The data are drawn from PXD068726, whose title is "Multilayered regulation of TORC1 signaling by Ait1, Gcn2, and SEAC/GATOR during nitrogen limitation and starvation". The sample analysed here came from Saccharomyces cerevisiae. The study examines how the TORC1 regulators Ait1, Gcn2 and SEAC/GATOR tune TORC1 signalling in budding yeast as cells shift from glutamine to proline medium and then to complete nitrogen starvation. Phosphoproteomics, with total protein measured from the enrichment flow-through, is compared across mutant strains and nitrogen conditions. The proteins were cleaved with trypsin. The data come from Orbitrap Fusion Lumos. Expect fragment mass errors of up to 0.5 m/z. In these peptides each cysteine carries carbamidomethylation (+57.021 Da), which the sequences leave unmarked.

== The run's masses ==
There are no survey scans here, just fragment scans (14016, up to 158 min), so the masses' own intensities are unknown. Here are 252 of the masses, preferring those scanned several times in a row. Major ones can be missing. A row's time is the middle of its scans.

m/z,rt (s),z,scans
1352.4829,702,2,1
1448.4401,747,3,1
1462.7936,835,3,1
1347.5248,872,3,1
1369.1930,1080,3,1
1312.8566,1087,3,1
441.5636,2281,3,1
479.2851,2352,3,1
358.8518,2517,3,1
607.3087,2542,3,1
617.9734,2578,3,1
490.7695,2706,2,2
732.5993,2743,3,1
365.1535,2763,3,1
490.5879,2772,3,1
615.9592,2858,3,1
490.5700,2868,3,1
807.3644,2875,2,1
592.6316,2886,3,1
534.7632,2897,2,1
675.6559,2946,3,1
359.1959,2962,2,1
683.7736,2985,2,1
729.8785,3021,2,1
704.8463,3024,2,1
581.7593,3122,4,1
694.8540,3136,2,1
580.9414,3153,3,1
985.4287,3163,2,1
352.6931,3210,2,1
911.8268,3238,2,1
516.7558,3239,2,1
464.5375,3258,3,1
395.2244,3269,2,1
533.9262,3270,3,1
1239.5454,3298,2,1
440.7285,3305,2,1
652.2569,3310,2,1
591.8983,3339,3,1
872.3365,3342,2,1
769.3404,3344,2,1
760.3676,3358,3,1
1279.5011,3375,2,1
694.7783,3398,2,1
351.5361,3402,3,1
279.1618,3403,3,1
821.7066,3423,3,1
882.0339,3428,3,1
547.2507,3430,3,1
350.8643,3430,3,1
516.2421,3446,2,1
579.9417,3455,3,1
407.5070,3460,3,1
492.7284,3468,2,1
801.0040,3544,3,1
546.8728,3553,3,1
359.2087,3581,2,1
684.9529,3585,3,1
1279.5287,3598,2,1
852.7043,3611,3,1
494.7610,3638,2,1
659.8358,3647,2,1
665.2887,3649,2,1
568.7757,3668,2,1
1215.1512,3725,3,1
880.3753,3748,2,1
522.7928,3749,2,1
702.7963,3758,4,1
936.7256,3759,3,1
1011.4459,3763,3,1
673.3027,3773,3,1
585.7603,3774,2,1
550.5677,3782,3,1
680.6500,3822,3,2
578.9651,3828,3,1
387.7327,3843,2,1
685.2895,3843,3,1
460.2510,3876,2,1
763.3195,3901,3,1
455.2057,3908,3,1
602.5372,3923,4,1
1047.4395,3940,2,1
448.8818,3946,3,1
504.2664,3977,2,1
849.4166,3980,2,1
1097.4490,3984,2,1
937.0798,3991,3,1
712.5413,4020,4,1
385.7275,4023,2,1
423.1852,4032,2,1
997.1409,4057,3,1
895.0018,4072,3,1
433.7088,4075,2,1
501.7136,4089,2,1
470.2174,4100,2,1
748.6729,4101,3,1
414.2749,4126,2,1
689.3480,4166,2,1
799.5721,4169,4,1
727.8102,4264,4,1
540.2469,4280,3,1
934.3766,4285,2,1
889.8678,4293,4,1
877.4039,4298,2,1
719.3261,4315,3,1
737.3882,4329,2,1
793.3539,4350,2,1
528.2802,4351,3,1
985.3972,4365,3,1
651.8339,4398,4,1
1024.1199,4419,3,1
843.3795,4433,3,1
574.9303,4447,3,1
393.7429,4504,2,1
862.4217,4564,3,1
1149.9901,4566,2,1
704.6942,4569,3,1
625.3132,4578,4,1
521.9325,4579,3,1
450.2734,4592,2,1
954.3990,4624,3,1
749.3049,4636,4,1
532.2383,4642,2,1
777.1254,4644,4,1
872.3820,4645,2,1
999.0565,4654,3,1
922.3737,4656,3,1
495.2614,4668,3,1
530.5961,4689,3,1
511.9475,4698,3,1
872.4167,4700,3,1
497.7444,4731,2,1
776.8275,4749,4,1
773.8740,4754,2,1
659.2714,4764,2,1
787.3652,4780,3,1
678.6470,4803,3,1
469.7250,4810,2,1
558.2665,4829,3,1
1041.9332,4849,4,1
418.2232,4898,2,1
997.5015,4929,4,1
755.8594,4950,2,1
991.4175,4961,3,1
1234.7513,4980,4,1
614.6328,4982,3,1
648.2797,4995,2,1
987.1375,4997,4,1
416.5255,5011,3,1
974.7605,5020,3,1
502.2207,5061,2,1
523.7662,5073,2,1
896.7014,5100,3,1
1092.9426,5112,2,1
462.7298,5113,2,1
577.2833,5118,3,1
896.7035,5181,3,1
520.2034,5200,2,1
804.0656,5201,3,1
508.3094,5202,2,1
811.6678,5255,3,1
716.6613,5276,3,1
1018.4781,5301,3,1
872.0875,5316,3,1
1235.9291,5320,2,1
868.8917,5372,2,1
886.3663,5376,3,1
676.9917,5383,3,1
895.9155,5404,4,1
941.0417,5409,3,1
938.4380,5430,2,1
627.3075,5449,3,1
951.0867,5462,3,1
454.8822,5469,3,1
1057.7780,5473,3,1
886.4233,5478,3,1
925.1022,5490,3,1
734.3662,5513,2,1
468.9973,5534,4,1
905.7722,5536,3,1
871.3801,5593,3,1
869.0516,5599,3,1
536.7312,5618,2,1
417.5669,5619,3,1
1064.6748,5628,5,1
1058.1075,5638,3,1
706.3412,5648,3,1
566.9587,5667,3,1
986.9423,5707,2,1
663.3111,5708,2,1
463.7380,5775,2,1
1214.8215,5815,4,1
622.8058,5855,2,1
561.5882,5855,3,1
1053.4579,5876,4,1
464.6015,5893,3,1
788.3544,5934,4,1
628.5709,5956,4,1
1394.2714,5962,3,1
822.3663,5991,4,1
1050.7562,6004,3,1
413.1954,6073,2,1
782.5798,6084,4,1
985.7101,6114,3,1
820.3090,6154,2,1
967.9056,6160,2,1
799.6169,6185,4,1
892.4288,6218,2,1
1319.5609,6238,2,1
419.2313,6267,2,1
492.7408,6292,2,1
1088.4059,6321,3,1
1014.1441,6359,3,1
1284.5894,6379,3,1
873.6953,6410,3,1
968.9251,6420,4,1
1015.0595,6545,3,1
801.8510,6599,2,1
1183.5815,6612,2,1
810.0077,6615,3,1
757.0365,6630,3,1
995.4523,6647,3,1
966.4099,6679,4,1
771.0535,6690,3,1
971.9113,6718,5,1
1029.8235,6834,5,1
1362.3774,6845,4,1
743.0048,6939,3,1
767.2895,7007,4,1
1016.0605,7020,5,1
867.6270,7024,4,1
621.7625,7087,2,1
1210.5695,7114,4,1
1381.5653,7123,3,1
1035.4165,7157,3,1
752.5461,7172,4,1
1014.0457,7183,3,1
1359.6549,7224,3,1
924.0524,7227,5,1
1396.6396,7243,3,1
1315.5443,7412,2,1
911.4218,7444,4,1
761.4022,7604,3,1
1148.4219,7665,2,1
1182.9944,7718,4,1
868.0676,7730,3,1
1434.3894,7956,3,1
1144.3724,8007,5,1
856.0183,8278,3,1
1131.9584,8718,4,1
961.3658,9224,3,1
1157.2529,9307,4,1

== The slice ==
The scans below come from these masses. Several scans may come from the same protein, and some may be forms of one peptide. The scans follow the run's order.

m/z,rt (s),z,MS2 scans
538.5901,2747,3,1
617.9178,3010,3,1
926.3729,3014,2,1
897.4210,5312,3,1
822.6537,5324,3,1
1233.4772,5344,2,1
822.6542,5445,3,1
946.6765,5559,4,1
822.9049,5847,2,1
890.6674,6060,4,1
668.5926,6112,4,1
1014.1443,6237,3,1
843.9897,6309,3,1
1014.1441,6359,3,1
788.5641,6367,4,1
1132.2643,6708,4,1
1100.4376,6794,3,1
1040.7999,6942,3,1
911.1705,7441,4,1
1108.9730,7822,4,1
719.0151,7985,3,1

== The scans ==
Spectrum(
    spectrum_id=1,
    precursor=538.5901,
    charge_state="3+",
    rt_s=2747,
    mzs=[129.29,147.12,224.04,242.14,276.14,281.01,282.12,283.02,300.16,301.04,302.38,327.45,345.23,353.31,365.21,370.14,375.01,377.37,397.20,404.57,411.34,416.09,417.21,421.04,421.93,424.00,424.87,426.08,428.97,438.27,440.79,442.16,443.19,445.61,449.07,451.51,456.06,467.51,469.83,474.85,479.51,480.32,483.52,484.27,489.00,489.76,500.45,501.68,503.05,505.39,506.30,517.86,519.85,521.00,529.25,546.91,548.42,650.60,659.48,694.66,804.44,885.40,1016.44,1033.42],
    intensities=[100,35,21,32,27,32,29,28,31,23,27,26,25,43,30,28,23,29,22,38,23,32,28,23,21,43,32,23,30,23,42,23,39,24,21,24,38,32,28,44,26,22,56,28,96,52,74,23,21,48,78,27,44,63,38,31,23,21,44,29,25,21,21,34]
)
Likeliest peptide: KAGLINDDS(ph)DKTEK (98%)
What each peak is:
m/z 129.29: b(3) 2+ or y(1)-H2O
m/z 506.30: prec-H3PO4 3+
m/z 483.52: b(5)
m/z 505.39: y(4)
m/z 147.12: y(1)
m/z 242.14: b(5) 2+
m/z 377.37: y(3)
m/z 370.14: b(4)
m/z 276.14: y(2)
m/z 804.44: y(7)-H3PO4
m/z 449.07: b(9)-H3PO4 2+
m/z 885.40: y(7)-NH3

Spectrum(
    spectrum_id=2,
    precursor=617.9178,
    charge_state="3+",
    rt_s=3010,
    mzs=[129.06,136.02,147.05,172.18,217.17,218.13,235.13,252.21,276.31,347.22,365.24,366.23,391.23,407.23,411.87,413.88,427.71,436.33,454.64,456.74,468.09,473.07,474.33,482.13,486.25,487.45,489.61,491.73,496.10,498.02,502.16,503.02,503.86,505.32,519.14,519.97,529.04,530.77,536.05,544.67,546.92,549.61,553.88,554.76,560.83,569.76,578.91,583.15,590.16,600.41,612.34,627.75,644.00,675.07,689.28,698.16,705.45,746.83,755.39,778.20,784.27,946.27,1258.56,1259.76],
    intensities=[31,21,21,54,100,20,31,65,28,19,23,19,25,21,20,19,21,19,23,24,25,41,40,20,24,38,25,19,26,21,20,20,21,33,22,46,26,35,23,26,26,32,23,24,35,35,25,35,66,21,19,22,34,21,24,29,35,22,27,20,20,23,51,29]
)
Likeliest peptide: MLNHPS(ph)QGSDDAQDEK (55%); MLNHPSQGS(ph)DDAQDEK (40%)
What each peak is (best match):
m/z 217.17: a(2)
m/z 590.16: y(5)
m/z 473.07: b(8) 2+
m/z 583.15: b(11)-H3PO4 2+
m/z 705.45: y(6)
m/z 276.31: y(2)
m/z 755.39: y(14)-H3PO4 2+
m/z 546.92: y(10) 2+
m/z 391.23: y(3)
m/z 468.09: b(9)-H3PO4 2+
m/z 454.64: y(8) 2+
m/z 519.14: y(4)
m/z 147.05: y(1)
m/z 612.34: prec-H2O 3+

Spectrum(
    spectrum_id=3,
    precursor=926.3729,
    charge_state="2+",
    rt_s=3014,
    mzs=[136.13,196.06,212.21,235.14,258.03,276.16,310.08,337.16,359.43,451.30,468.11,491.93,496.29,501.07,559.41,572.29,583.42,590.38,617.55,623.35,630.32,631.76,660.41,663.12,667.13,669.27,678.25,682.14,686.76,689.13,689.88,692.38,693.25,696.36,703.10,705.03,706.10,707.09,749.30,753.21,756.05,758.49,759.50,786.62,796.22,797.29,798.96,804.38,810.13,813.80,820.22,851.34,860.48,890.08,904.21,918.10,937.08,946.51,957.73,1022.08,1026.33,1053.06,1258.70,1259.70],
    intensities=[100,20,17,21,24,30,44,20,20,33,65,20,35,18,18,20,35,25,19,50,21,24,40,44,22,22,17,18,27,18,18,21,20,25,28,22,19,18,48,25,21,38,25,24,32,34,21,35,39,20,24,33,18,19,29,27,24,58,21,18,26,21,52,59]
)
Likeliest peptide: MLNHPSQGS(ph)DDAQDEK (90%); MLNHPS(ph)QGSDDAQDEK (10%)
What each peak is (best match):
m/z 1259.70: y(11)
m/z 946.51: y(9)-H3PO4
m/z 1258.70: y(12)-H3PO4
m/z 496.29: b(4)
m/z 804.38: y(14) 2+ or b(15)-H3PO4 2+
m/z 276.16: y(2)
m/z 1026.33: y(9)-H2O
m/z 590.38: y(5)
m/z 820.22: y(7)
m/z 359.43: b(3)
m/z 572.29: y(5)-H2O

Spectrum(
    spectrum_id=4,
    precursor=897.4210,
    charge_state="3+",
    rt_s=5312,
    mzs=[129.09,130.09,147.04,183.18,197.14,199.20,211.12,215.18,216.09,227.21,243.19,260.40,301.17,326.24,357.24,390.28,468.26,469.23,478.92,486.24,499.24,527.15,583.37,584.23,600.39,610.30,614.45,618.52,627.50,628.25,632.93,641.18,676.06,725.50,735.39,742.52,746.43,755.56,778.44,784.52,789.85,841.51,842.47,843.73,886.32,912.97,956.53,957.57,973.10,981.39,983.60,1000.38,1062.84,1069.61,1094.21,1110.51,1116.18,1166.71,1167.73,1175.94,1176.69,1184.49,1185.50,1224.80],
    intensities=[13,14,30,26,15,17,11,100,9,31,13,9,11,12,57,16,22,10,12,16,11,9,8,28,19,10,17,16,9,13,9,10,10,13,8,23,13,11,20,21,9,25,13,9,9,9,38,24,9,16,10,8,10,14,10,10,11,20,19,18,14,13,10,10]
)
Likeliest peptide: ELPEYHTEENDS(ph)PIDVQKEPIK (70%); ELPEYHT(ph)EENDSPIDVQKEPIK (25%)
What each peak is (best match):
m/z 215.18: a(2)
m/z 357.24: y(3)
m/z 956.53: y(8)
m/z 147.04: y(1)
m/z 841.51: y(7)
m/z 957.57: y(8) isotope
m/z 742.52: y(6)
m/z 468.26: y(4)-H2O
m/z 1166.71: y(10)
m/z 614.45: y(5)
m/z 486.24: y(4)
m/z 981.39: b(8)-H2O
m/z 618.52: y(11)-H3PO4 2+
m/z 1069.61: y(9)
m/z 130.09: y(1)-NH3
m/z 243.19: b(2) or y(2)-NH3
m/z 129.09: y(1)-H2O
m/z 842.47: y(7) isotope
m/z 478.92: y(8) 2+
m/z 1224.80: y(20) 2+
m/z 1110.51: b(9)-H2O
m/z 676.06: y(12)-H3PO4 2+

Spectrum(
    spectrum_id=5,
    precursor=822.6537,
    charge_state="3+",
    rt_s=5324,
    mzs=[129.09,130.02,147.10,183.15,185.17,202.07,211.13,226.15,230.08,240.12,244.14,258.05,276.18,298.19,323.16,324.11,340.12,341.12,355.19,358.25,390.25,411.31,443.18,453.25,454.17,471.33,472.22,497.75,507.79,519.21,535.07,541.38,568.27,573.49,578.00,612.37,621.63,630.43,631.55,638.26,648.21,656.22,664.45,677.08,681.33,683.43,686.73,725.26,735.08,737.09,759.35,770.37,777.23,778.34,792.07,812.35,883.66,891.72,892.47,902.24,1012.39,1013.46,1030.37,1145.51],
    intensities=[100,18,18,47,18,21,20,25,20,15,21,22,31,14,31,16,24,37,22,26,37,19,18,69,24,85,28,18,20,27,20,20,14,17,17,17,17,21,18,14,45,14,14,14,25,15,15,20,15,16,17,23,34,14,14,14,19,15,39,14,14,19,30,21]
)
Likeliest peptide: DNKLPLS(ph)NENDS(ph)SDEEENEK (60%); DNKLPLS(ph)NENDSS(ph)DEEENEK (30%); DNKLPLSNENDS(ph)S(ph)DEEENEK (5%)
What each peak is (best match):
m/z 129.09: y(1)-H2O
m/z 471.33: b(4)
m/z 453.25: b(4)-H2O
m/z 648.21: y(5)
m/z 892.47: y(7)
m/z 341.12: b(6) 2+ or b(3)-NH3
m/z 390.25: y(3)
m/z 777.23: y(6)
m/z 276.18: y(2)
m/z 472.22: b(4) isotope
m/z 519.21: y(4)
m/z 358.25: b(3)
m/z 681.33: b(6)
m/z 454.17: b(4)-H2O isotope
m/z 340.12: b(3)-H2O
m/z 202.07: a(2)
m/z 230.08: b(2)
m/z 147.10: y(1)
m/z 759.35: y(6)-H2O
m/z 664.45: b(6)-NH3
m/z 568.27: b(5)
m/z 778.34: y(6) isotope

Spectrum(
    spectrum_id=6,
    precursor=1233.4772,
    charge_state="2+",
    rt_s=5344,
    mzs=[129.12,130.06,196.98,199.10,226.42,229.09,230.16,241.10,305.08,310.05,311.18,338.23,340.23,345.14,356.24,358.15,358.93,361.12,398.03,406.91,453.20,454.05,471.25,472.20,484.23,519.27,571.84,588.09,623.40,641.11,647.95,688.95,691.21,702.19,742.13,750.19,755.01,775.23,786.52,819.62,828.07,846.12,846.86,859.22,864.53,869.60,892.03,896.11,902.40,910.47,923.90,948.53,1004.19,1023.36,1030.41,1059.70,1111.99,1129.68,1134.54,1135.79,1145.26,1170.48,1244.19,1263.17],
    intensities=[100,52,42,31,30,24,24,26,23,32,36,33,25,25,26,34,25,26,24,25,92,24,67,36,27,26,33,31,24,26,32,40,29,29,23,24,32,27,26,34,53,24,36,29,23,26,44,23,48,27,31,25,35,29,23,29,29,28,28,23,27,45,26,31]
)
Likeliest peptide: DNKLPLS(ph)NENDSS(ph)DEEENEK (35%); DNKLPLSNENDS(ph)S(ph)DEEENEK (30%); DNKLPLS(ph)NENDS(ph)SDEEENEK (25%)
What each peak is (best match):
m/z 453.20: b(4)-H2O
m/z 471.25: b(4)
m/z 892.03: y(7)
m/z 358.15: b(3)
m/z 647.95: y(5)
m/z 1244.19: y(10)-NH3
m/z 519.27: y(4)
m/z 230.16: b(2)
m/z 750.19: b(7)-H3PO4

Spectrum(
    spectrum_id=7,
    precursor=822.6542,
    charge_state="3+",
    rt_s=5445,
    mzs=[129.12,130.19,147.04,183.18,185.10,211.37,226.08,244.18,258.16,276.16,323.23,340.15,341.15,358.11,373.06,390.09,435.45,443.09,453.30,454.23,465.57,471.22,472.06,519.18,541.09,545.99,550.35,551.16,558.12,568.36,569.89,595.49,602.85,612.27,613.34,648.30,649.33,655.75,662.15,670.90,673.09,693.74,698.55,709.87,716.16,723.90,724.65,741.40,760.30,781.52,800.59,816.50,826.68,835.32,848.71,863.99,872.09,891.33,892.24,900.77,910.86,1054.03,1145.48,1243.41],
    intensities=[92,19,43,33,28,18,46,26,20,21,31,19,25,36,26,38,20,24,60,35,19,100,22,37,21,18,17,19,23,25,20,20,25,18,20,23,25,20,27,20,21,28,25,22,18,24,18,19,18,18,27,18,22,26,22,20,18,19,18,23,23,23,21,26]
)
Likeliest peptide: DNKLPLS(ph)NENDS(ph)SDEEENEK (35%); DNKLPLS(ph)NENDSS(ph)DEEENEK (35%); DNKLPLSNENDS(ph)S(ph)DEEENEK (25%)
What each peak is (best match):
m/z 471.22: b(4)
m/z 129.12: y(1)-H2O
m/z 147.04: y(1)
m/z 390.09: y(3)
m/z 519.18: y(4)
m/z 358.11: b(3)
m/z 341.15: b(6) 2+ or b(3)-NH3
m/z 568.36: b(5)
m/z 900.77: y(15)-H3PO4 2+ or b(15)-H2O 2+
m/z 648.30: y(5)
m/z 472.06: b(4) isotope
m/z 276.16: y(2)
m/z 340.15: b(3)-H2O
m/z 612.27: b(11)-H3PO4 2+

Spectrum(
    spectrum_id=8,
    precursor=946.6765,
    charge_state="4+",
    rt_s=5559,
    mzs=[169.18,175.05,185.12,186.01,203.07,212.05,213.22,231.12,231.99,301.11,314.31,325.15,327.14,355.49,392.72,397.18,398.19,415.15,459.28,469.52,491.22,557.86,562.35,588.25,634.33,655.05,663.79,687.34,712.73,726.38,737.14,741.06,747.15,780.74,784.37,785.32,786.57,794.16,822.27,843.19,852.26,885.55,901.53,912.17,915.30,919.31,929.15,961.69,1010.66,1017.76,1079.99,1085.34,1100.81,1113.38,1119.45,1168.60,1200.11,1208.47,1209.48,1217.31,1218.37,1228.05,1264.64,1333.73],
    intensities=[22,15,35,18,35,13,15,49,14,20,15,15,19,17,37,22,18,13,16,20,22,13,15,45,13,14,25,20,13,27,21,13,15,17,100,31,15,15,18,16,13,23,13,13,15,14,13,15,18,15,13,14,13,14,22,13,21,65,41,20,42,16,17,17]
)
Likeliest peptide: TETT(ph)PDNVGQDIPVNAHSVHEECSSNTPVEINGR (50%); TET(ph)TPDNVGQDIPVNAHSVHEECSSNTPVEINGR (30%)
What each peak is (best match):
m/z 784.37: y(7)
m/z 231.12: b(2)
m/z 588.25: y(5)
m/z 392.72: y(7) 2+
m/z 203.07: a(2)
m/z 785.32: y(7) isotope
m/z 885.55: y(8)
m/z 1119.45: y(20) 2+
m/z 687.34: y(6)
m/z 1217.31: y(22) 2+ or b(22)-H2O 2+
m/z 822.27: b(7)-NH3
m/z 1333.73: y(12)
m/z 459.28: y(4)
m/z 175.05: y(1)
m/z 1168.60: y(21) 2+
m/z 415.15: b(4)-H3PO4

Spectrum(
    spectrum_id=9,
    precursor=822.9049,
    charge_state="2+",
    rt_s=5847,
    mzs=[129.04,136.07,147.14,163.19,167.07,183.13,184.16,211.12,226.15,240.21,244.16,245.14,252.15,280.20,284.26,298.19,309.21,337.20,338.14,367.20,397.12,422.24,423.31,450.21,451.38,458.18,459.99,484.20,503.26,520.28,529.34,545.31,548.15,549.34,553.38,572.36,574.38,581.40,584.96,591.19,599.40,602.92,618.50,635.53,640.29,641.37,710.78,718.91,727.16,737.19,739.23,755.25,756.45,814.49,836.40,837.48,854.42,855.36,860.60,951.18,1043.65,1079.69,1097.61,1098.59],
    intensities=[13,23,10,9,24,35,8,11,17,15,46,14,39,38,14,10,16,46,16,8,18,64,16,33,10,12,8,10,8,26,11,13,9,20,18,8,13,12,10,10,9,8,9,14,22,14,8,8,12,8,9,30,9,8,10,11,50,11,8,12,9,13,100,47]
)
Likeliest peptide: LGS(ph)PIPGESSPAEVPK (99%)
What each peak is:
m/z 1097.61: y(11)
m/z 1098.59: y(11) isotope
m/z 337.20: b(4)-H3PO4
m/z 244.16: y(2)
m/z 450.21: b(5)-H3PO4
m/z 520.28: a(5)
m/z 640.29: y(6)
m/z 549.34: y(11) 2+
m/z 226.15: y(2)-H2O
m/z 240.21: b(3)-H3PO4
m/z 129.04: y(1)-H2O
m/z 727.16: y(7)
m/z 147.14: y(1)
m/z 451.38: b(5)-H3PO4 isotope
m/z 548.15: b(5)

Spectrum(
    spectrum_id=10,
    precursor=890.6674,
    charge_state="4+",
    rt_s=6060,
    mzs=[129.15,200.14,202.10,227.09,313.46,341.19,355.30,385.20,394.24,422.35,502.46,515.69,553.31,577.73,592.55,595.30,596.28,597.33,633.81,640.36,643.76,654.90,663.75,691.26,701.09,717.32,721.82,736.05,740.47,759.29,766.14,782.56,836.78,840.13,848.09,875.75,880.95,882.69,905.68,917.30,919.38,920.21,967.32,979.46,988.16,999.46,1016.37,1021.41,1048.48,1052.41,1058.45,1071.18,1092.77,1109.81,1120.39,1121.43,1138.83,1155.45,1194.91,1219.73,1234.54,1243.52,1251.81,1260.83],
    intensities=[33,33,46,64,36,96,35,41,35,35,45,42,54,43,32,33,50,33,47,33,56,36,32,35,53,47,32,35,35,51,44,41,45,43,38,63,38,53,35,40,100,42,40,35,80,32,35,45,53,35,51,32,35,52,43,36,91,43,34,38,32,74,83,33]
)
Likeliest peptide: QDDASNSNLLNIGQDHSLQYQGLEHNDSQYR (90%)
What each peak is:
m/z 919.38: y(7)
m/z 1251.81: y(21) 2+
m/z 988.16: y(16) 2+
m/z 553.31: y(4)
m/z 1048.48: y(8)
m/z 1109.81: y(18) 2+
m/z 1058.45: b(10)
m/z 759.29: y(19) 3+
m/z 920.21: y(7) isotope
m/z 782.56: y(6)
m/z 905.68: b(17) 2+
m/z 1194.91: y(20) 2+

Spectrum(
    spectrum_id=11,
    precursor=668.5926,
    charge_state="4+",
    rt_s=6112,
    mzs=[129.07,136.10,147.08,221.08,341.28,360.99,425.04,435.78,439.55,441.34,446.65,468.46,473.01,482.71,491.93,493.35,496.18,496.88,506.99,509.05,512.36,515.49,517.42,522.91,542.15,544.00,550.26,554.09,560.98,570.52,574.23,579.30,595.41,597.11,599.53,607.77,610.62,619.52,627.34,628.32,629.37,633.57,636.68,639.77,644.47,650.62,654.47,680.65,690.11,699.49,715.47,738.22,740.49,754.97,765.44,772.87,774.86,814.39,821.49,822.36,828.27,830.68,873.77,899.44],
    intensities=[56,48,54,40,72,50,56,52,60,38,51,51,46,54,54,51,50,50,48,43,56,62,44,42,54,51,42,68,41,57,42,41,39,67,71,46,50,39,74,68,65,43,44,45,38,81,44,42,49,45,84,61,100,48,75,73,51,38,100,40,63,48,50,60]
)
Likeliest peptide: DREILLHNGPY(ph)SPSLALSHGLSSK (60%); DREILLHNGPYS(ph)PSLALSHGLSSK (35%)
What each peak is (best match):
m/z 740.49: b(6)
m/z 715.47: y(7)
m/z 627.34: b(5)
m/z 828.27: y(8)
m/z 899.44: y(9)
m/z 147.08: y(1)
m/z 830.68: b(14) 2+

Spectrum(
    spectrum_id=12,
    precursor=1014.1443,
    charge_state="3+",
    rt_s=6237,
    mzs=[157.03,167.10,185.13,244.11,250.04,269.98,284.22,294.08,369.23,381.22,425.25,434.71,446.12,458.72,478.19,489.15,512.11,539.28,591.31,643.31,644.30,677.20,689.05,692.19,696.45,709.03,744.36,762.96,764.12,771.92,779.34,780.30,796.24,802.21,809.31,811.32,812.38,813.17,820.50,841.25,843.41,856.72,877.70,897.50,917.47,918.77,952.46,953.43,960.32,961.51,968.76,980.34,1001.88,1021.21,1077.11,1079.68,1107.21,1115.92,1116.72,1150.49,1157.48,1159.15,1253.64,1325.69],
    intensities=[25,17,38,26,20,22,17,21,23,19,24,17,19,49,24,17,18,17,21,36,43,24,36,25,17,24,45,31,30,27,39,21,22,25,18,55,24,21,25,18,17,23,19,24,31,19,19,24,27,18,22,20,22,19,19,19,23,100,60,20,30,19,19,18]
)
Likeliest peptide: SSSPSPSTPPVTT(ph)LPSLASSYHSNTQSSR (15%); S(ph)SSPSPSTPPVTTLPSLASSYHSNTQSSR (15%); SSS(ph)PSPSTPPVTTLPSLASSYHSNTQSSR (15%); SS(ph)SPSPSTPPVTTLPSLASSYHSNTQSSR (15%)
What each peak is (best match):
m/z 811.32: y(15) 2+
m/z 458.72: y(8) 2+
m/z 779.34: y(7)
m/z 762.96: y(14) 2+
m/z 1157.48: y(22)-H3PO4 2+
m/z 244.11: b(3)-H2O or y(2)-H2O
m/z 692.19: y(6)
m/z 157.03: b(2)-H2O or y(1)-H2O
m/z 1107.21: y(20) 2+
m/z 780.30: y(7) isotope
m/z 1079.68: y(9)
m/z 1253.64: y(11)
m/z 446.12: b(5)

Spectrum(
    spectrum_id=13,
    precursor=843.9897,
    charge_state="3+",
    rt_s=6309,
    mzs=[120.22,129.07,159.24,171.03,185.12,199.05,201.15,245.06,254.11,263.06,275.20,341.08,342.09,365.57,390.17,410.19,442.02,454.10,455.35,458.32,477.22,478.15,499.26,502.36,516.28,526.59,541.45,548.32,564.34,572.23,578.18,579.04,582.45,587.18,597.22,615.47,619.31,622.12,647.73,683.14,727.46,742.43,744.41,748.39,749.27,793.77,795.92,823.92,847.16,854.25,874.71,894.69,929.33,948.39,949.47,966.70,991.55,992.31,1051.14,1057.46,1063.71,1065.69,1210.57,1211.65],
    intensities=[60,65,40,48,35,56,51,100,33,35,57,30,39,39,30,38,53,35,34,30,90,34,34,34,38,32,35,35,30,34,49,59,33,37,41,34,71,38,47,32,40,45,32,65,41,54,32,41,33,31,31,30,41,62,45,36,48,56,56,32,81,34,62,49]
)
Likeliest peptide: ES(ph)DEDSDADEFFDAEEAASDKK (60%); ESDEDS(ph)DADEFFDAEEAASDKK (40%)
What each peak is (best match):
m/z 477.22: y(4)
m/z 619.31: y(6)
m/z 748.39: y(7)
m/z 129.07: y(1)-H2O
m/z 1210.57: y(11)
m/z 948.39: y(9)
m/z 120.22: imm. F
m/z 275.20: y(2)
m/z 199.05: b(2)-H3PO4
m/z 992.31: b(17) 2+
m/z 1211.65: y(11) isotope
m/z 949.47: y(9) isotope
m/z 749.27: y(7) isotope
m/z 929.33: b(8)
m/z 548.32: y(5)
m/z 478.15: y(4) isotope
m/z 390.17: y(3)
m/z 894.69: y(16) 2+

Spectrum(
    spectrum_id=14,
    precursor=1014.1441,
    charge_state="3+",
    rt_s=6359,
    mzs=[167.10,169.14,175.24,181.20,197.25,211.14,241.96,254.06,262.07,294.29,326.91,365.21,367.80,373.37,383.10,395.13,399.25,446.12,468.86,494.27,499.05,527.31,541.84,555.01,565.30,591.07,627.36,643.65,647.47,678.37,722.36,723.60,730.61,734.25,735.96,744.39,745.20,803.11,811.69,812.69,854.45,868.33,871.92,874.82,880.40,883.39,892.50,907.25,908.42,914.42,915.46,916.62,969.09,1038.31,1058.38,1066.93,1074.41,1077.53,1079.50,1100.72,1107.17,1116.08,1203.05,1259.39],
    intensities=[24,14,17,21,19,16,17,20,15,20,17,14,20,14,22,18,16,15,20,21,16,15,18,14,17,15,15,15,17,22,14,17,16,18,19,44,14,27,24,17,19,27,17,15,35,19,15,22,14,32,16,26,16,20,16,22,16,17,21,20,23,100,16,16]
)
Likeliest peptide: SSSPSPST(ph)PPVTTLPSLASSYHSNTQSSR (15%); SSSPS(ph)PSTPPVTTLPSLASSYHSNTQSSR (15%); SSSPSPSTPPVTT(ph)LPSLASSYHSNTQSSR (10%); SSS(ph)PSPSTPPVTTLPSLASSYHSNTQSSR (10%)
What each peak is (best match):
m/z 744.39: y(21) 3+
m/z 880.40: a(9)
m/z 868.33: y(16) 2+
m/z 916.62: y(8)
m/z 811.69: y(15) 2+
m/z 1079.50: y(9)
m/z 175.24: y(1) or b(2)
m/z 969.09: y(18) 2+
m/z 262.07: b(3) or y(2)

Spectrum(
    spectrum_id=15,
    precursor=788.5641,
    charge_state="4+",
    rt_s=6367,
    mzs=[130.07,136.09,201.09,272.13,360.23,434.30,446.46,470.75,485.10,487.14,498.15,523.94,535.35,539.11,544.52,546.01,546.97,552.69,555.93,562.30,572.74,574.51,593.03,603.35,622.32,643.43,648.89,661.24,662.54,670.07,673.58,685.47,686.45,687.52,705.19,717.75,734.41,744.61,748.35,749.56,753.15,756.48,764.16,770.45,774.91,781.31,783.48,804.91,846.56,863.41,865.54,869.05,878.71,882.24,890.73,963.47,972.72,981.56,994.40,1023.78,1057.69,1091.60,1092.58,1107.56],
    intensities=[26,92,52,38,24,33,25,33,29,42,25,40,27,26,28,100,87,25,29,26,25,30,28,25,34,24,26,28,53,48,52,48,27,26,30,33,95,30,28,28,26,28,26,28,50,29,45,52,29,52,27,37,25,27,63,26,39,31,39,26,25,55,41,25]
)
Likeliest peptide: not identified

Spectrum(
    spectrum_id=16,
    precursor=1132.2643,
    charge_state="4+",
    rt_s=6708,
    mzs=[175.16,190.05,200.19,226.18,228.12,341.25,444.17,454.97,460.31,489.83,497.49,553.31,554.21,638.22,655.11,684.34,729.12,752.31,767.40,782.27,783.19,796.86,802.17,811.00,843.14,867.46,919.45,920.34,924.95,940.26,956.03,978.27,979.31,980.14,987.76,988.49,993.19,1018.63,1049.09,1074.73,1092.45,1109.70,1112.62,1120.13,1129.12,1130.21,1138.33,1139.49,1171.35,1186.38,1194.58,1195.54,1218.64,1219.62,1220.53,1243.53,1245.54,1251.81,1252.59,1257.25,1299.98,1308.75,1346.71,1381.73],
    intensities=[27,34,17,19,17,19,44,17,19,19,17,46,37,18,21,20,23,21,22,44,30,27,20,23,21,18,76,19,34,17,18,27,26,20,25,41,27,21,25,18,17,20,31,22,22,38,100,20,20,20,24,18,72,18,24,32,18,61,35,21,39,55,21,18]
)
Against scan 10, the neutral mass is about 966.39 Da heavier. The peaks in common include scan 10's y(4), y(6), y(7), y(18) 2+, y(20) 2+ and y(21) 2+.
Likeliest peptide: (ac)-M(ox)NT(ph)GISPKQDDASNSNLLNIGQDHSLQYQGLEHNDSQYR (65%); (ac)-M(ox)NTGIS(ph)PKQDDASNSNLLNIGQDHSLQYQGLEHNDSQYR (25%)
What each peak is (best match):
m/z 1138.33: y(19) 2+
m/z 919.45: y(7)
m/z 1218.64: y(10)
m/z 1251.81: y(21) 2+
m/z 553.31: y(4)
m/z 782.27: y(6)
m/z 444.17: b(4)-H3PO4
m/z 190.05: b(1)
m/z 1112.62: b(10)-H3PO4
m/z 796.86: y(20) 3+
m/z 175.16: y(1)
m/z 1194.58: y(20) 2+
m/z 1129.12: y(19)-H2O 2+
m/z 843.14: b(15) 2+
m/z 655.11: b(5)
m/z 1346.71: y(11)
m/z 1109.70: y(18) 2+
m/z 460.31: y(7) 2+
m/z 920.34: y(7) isotope
m/z 1219.62: y(10) isotope
m/z 638.22: b(5)-NH3

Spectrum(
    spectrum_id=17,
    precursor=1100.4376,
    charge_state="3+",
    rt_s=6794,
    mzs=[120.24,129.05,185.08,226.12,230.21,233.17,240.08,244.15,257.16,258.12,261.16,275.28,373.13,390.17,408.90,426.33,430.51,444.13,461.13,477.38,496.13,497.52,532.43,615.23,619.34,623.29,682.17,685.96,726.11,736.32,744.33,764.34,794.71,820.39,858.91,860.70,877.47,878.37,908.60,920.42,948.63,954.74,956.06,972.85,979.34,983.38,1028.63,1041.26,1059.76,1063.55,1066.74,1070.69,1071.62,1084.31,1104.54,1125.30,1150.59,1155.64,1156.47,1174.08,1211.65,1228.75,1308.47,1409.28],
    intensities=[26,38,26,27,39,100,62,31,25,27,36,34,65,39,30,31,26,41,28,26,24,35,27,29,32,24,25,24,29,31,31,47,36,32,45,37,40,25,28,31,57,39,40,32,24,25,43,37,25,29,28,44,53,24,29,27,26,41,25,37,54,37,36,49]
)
Likeliest peptide: FIEAT(ph)KES(ph)DEDSDADEFFDAEEAASDKK (50%); FIEATKES(ph)DEDS(ph)DADEFFDAEEAASDKK (25%); FIEAT(ph)KESDEDS(ph)DADEFFDAEEAASDKK (10%)
What each peak is (best match):
m/z 233.17: a(2)
m/z 948.63: y(9)
m/z 877.47: y(8)
m/z 390.17: b(3) or y(3)
m/z 261.16: b(2)
m/z 275.28: y(2)
m/z 619.34: y(6)
m/z 1063.55: y(10)
m/z 461.13: b(4)
m/z 258.12: y(2)-NH3
m/z 532.43: y(10) 2+
m/z 477.38: y(4)
m/z 878.37: y(8) isotope
m/z 257.16: y(2)-H2O
m/z 1059.76: y(19) 2+

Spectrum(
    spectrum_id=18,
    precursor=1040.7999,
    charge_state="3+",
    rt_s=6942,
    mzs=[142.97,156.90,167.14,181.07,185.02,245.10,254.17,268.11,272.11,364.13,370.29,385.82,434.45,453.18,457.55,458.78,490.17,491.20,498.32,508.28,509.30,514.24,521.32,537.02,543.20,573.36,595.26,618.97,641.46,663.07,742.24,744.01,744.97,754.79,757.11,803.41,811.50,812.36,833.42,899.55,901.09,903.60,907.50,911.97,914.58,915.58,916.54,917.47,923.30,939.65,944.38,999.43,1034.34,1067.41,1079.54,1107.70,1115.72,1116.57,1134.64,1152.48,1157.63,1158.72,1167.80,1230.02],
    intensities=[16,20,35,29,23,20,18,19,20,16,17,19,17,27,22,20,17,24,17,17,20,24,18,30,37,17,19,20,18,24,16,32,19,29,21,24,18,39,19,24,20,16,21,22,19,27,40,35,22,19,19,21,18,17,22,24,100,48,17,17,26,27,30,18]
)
Likeliest peptide: SSS(ph)PS(ph)PSTPPVTTLPSLASSYHSNTQSSR (15%); S(ph)SSPS(ph)PSTPPVTTLPSLASSYHSNTQSSR (15%); S(ph)SS(ph)PSPSTPPVTTLPSLASSYHSNTQSSR (15%); SS(ph)SPS(ph)PSTPPVTTLPSLASSYHSNTQSSR (10%)
What each peak is (best match):
m/z 1115.72: y(21) 2+
m/z 916.54: y(8)
m/z 543.20: b(10) 2+
m/z 744.01: y(21) 3+
m/z 663.07: y(12) 2+
m/z 1079.54: y(9)
m/z 245.10: y(2)-NH3
m/z 811.50: y(15) 2+
m/z 508.28: b(5)-H3PO4
m/z 1067.41: b(10)-H2O or y(20) 2+

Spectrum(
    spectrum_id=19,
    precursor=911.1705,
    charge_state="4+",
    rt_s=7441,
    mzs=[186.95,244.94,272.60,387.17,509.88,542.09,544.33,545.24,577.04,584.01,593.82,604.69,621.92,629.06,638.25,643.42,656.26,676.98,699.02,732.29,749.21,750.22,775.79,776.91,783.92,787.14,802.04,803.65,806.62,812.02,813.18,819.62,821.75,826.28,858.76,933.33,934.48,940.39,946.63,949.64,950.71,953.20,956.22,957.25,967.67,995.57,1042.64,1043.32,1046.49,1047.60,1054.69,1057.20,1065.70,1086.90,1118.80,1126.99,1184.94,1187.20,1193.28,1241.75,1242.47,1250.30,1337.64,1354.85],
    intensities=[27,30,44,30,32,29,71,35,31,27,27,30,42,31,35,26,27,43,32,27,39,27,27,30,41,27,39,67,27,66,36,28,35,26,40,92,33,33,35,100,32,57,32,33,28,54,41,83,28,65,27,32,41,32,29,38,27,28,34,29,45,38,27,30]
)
Likeliest peptide: KMTEAGSLDLIDDAGENS(ph)DLEDRIDNSLPGSQR (85%)
What each peak is:
m/z 949.64: y(17)-H3PO4 2+
m/z 933.33: b(9)
m/z 544.33: y(5)
m/z 1042.64: y(19)-H3PO4 2+
m/z 1126.99: y(20) 2+
m/z 934.48: b(9) isotope
m/z 1354.85: y(24) 2+
m/z 1241.75: y(22) 2+
m/z 1046.49: b(10)
m/z 1184.94: y(21) 2+

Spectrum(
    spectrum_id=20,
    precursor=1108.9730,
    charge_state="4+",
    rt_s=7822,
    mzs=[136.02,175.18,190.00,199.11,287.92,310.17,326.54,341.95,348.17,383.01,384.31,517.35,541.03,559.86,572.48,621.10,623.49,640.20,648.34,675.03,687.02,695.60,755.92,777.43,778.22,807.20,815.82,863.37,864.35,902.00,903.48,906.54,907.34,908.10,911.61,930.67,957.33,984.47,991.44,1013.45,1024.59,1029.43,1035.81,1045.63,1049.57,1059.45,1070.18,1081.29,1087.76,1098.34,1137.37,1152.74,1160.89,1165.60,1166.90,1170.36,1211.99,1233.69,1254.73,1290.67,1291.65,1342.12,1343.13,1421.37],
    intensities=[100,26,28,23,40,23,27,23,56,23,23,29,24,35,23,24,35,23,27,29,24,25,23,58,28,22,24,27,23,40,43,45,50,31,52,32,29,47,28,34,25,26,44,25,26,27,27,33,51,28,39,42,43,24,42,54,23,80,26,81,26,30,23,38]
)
Likeliest peptide: DSYVSDDVANSTERYNLS(ph)PSPEDEDFEGPTEEEMQTLR isolated at M+1 (20%); DSYVSDDVANSTERYNLSPS(ph)PEDEDFEGPTEEEMQTLR isolated at M+1 (20%); DS(ph)YVSDDVANSTERYNLSPSPEDEDFEGPTEEEMQTLR isolated at M+1 (15%); DSYVSDDVANS(ph)TERYNLSPSPEDEDFEGPTEEEMQTLR isolated at M+1 (10%)
What each peak is (best match):
m/z 136.02: imm. Y
m/z 1290.67: y(11)
m/z 1233.69: y(10)
m/z 777.43: y(6)
m/z 348.17: b(3)-H2O
m/z 906.54: y(7)
m/z 1160.89: y(29) 3+
m/z 517.35: y(4)
m/z 648.34: y(5)
m/z 863.37: b(8)-H2O
m/z 175.18: y(1)
m/z 1291.65: y(11) isotope

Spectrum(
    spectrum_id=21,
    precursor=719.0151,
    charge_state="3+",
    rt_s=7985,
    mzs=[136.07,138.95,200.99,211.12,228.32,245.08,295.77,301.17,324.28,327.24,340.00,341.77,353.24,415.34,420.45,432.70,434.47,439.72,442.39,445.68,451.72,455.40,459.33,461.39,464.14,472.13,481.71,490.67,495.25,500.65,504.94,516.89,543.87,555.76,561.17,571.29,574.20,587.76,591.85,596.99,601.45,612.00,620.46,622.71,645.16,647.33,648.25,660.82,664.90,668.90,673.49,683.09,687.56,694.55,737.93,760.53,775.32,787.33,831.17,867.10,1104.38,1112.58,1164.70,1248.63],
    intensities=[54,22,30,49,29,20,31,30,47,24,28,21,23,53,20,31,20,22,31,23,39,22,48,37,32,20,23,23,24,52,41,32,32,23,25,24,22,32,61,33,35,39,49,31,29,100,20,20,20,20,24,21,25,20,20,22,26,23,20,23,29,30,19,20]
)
Likeliest peptide: no peptide assigned

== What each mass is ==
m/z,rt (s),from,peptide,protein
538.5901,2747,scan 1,KAGLINDDS(ph)DKTEK,SPB1
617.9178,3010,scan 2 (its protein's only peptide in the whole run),MLNHPS(ph)QGSDDAQDEK (site uncertain),PTR2 (rests on one peptide)
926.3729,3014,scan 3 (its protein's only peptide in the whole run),MLNHPSQGS(ph)DDAQDEK (site uncertain),PTR2 (rests on one peptide)
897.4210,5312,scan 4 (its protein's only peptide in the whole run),ELPEYHTEENDS(ph)PIDVQKEPIK (site uncertain),EAF7 (rests on one peptide)
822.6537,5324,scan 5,DNKLPLS(ph)NENDS(ph)SDEEENEK (site uncertain),PWP2
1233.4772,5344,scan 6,DNKLPLS(ph)NENDSS(ph)DEEENEK (site uncertain),PWP2
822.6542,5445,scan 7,DNKLPLS(ph)NENDS(ph)SDEEENEK (site uncertain),PWP2
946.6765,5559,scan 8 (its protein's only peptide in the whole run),TETT(ph)PDNVGQDIPVNAHSVHEECSSNTPVEINGR (uncertain),"TPK3, if the peptide is right (rests on one peptide)"
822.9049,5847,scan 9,LGS(ph)PIPGESSPAEVPK,SHP1
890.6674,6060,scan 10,QDDASNSNLLNIGQDHSLQYQGLEHNDSQYR,IXR1
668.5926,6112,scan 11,DREILLHNGPY(ph)SPSLALSHGLSSK (site uncertain),SWH1
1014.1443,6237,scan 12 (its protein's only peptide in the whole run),SSSPSPSTPPVTT(ph)LPSLASSYHSNTQSSR (only a guess),"SDS23, if the peptide is right (rests on one peptide)"
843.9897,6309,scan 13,ES(ph)DEDSDADEFFDAEEAASDKK (site uncertain),SWH1
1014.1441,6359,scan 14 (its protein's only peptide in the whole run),SSSPSPST(ph)PPVTTLPSLASSYHSNTQSSR (only a guess),"SDS23, if the peptide is right (rests on one peptide)"
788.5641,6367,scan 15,unknown,-
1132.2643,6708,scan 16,(ac)-M(ox)NT(ph)GISPKQDDASNSNLLNIGQDHSLQYQGLEHNDSQYR (site uncertain),IXR1
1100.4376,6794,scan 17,FIEAT(ph)KES(ph)DEDSDADEFFDAEEAASDKK (site uncertain),SWH1
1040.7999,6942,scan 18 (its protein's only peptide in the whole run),SSS(ph)PS(ph)PSTPPVTTLPSLASSYHSNTQSSR (only a guess),"SDS23, if the peptide is right (rests on one peptide)"
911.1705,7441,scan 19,KMTEAGSLDLIDDAGENS(ph)DLEDRIDNSLPGSQR,PWP2
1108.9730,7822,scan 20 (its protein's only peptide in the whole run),DSYVSDDVANSTERYNLS(ph)PSPEDEDFEGPTEEEMQTLR isolated at M+1 (only a guess),"PTR2, if the peptide is right (rests on one peptide)"
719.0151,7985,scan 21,unknown,-

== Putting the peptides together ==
- Scans 5, 6, 7 and 19: 2 peptides of Periodic tryptophan protein 2 (PWP2, P25635). These scans cover residues 634-666 and 901-920 of its 923 residues.
- Scans 10 and 16: 2 peptides of Intrastrand cross-link recognition protein (IXR1, P33417). These scans cover residues 1-39 of its 597 residues.
- Scans 11, 13 and 17: 3 peptides of Oxysterol-binding protein homolog 1 (SWH1, P35845). These scans cover residues 383-406 and 701-728 of its 1188 residues.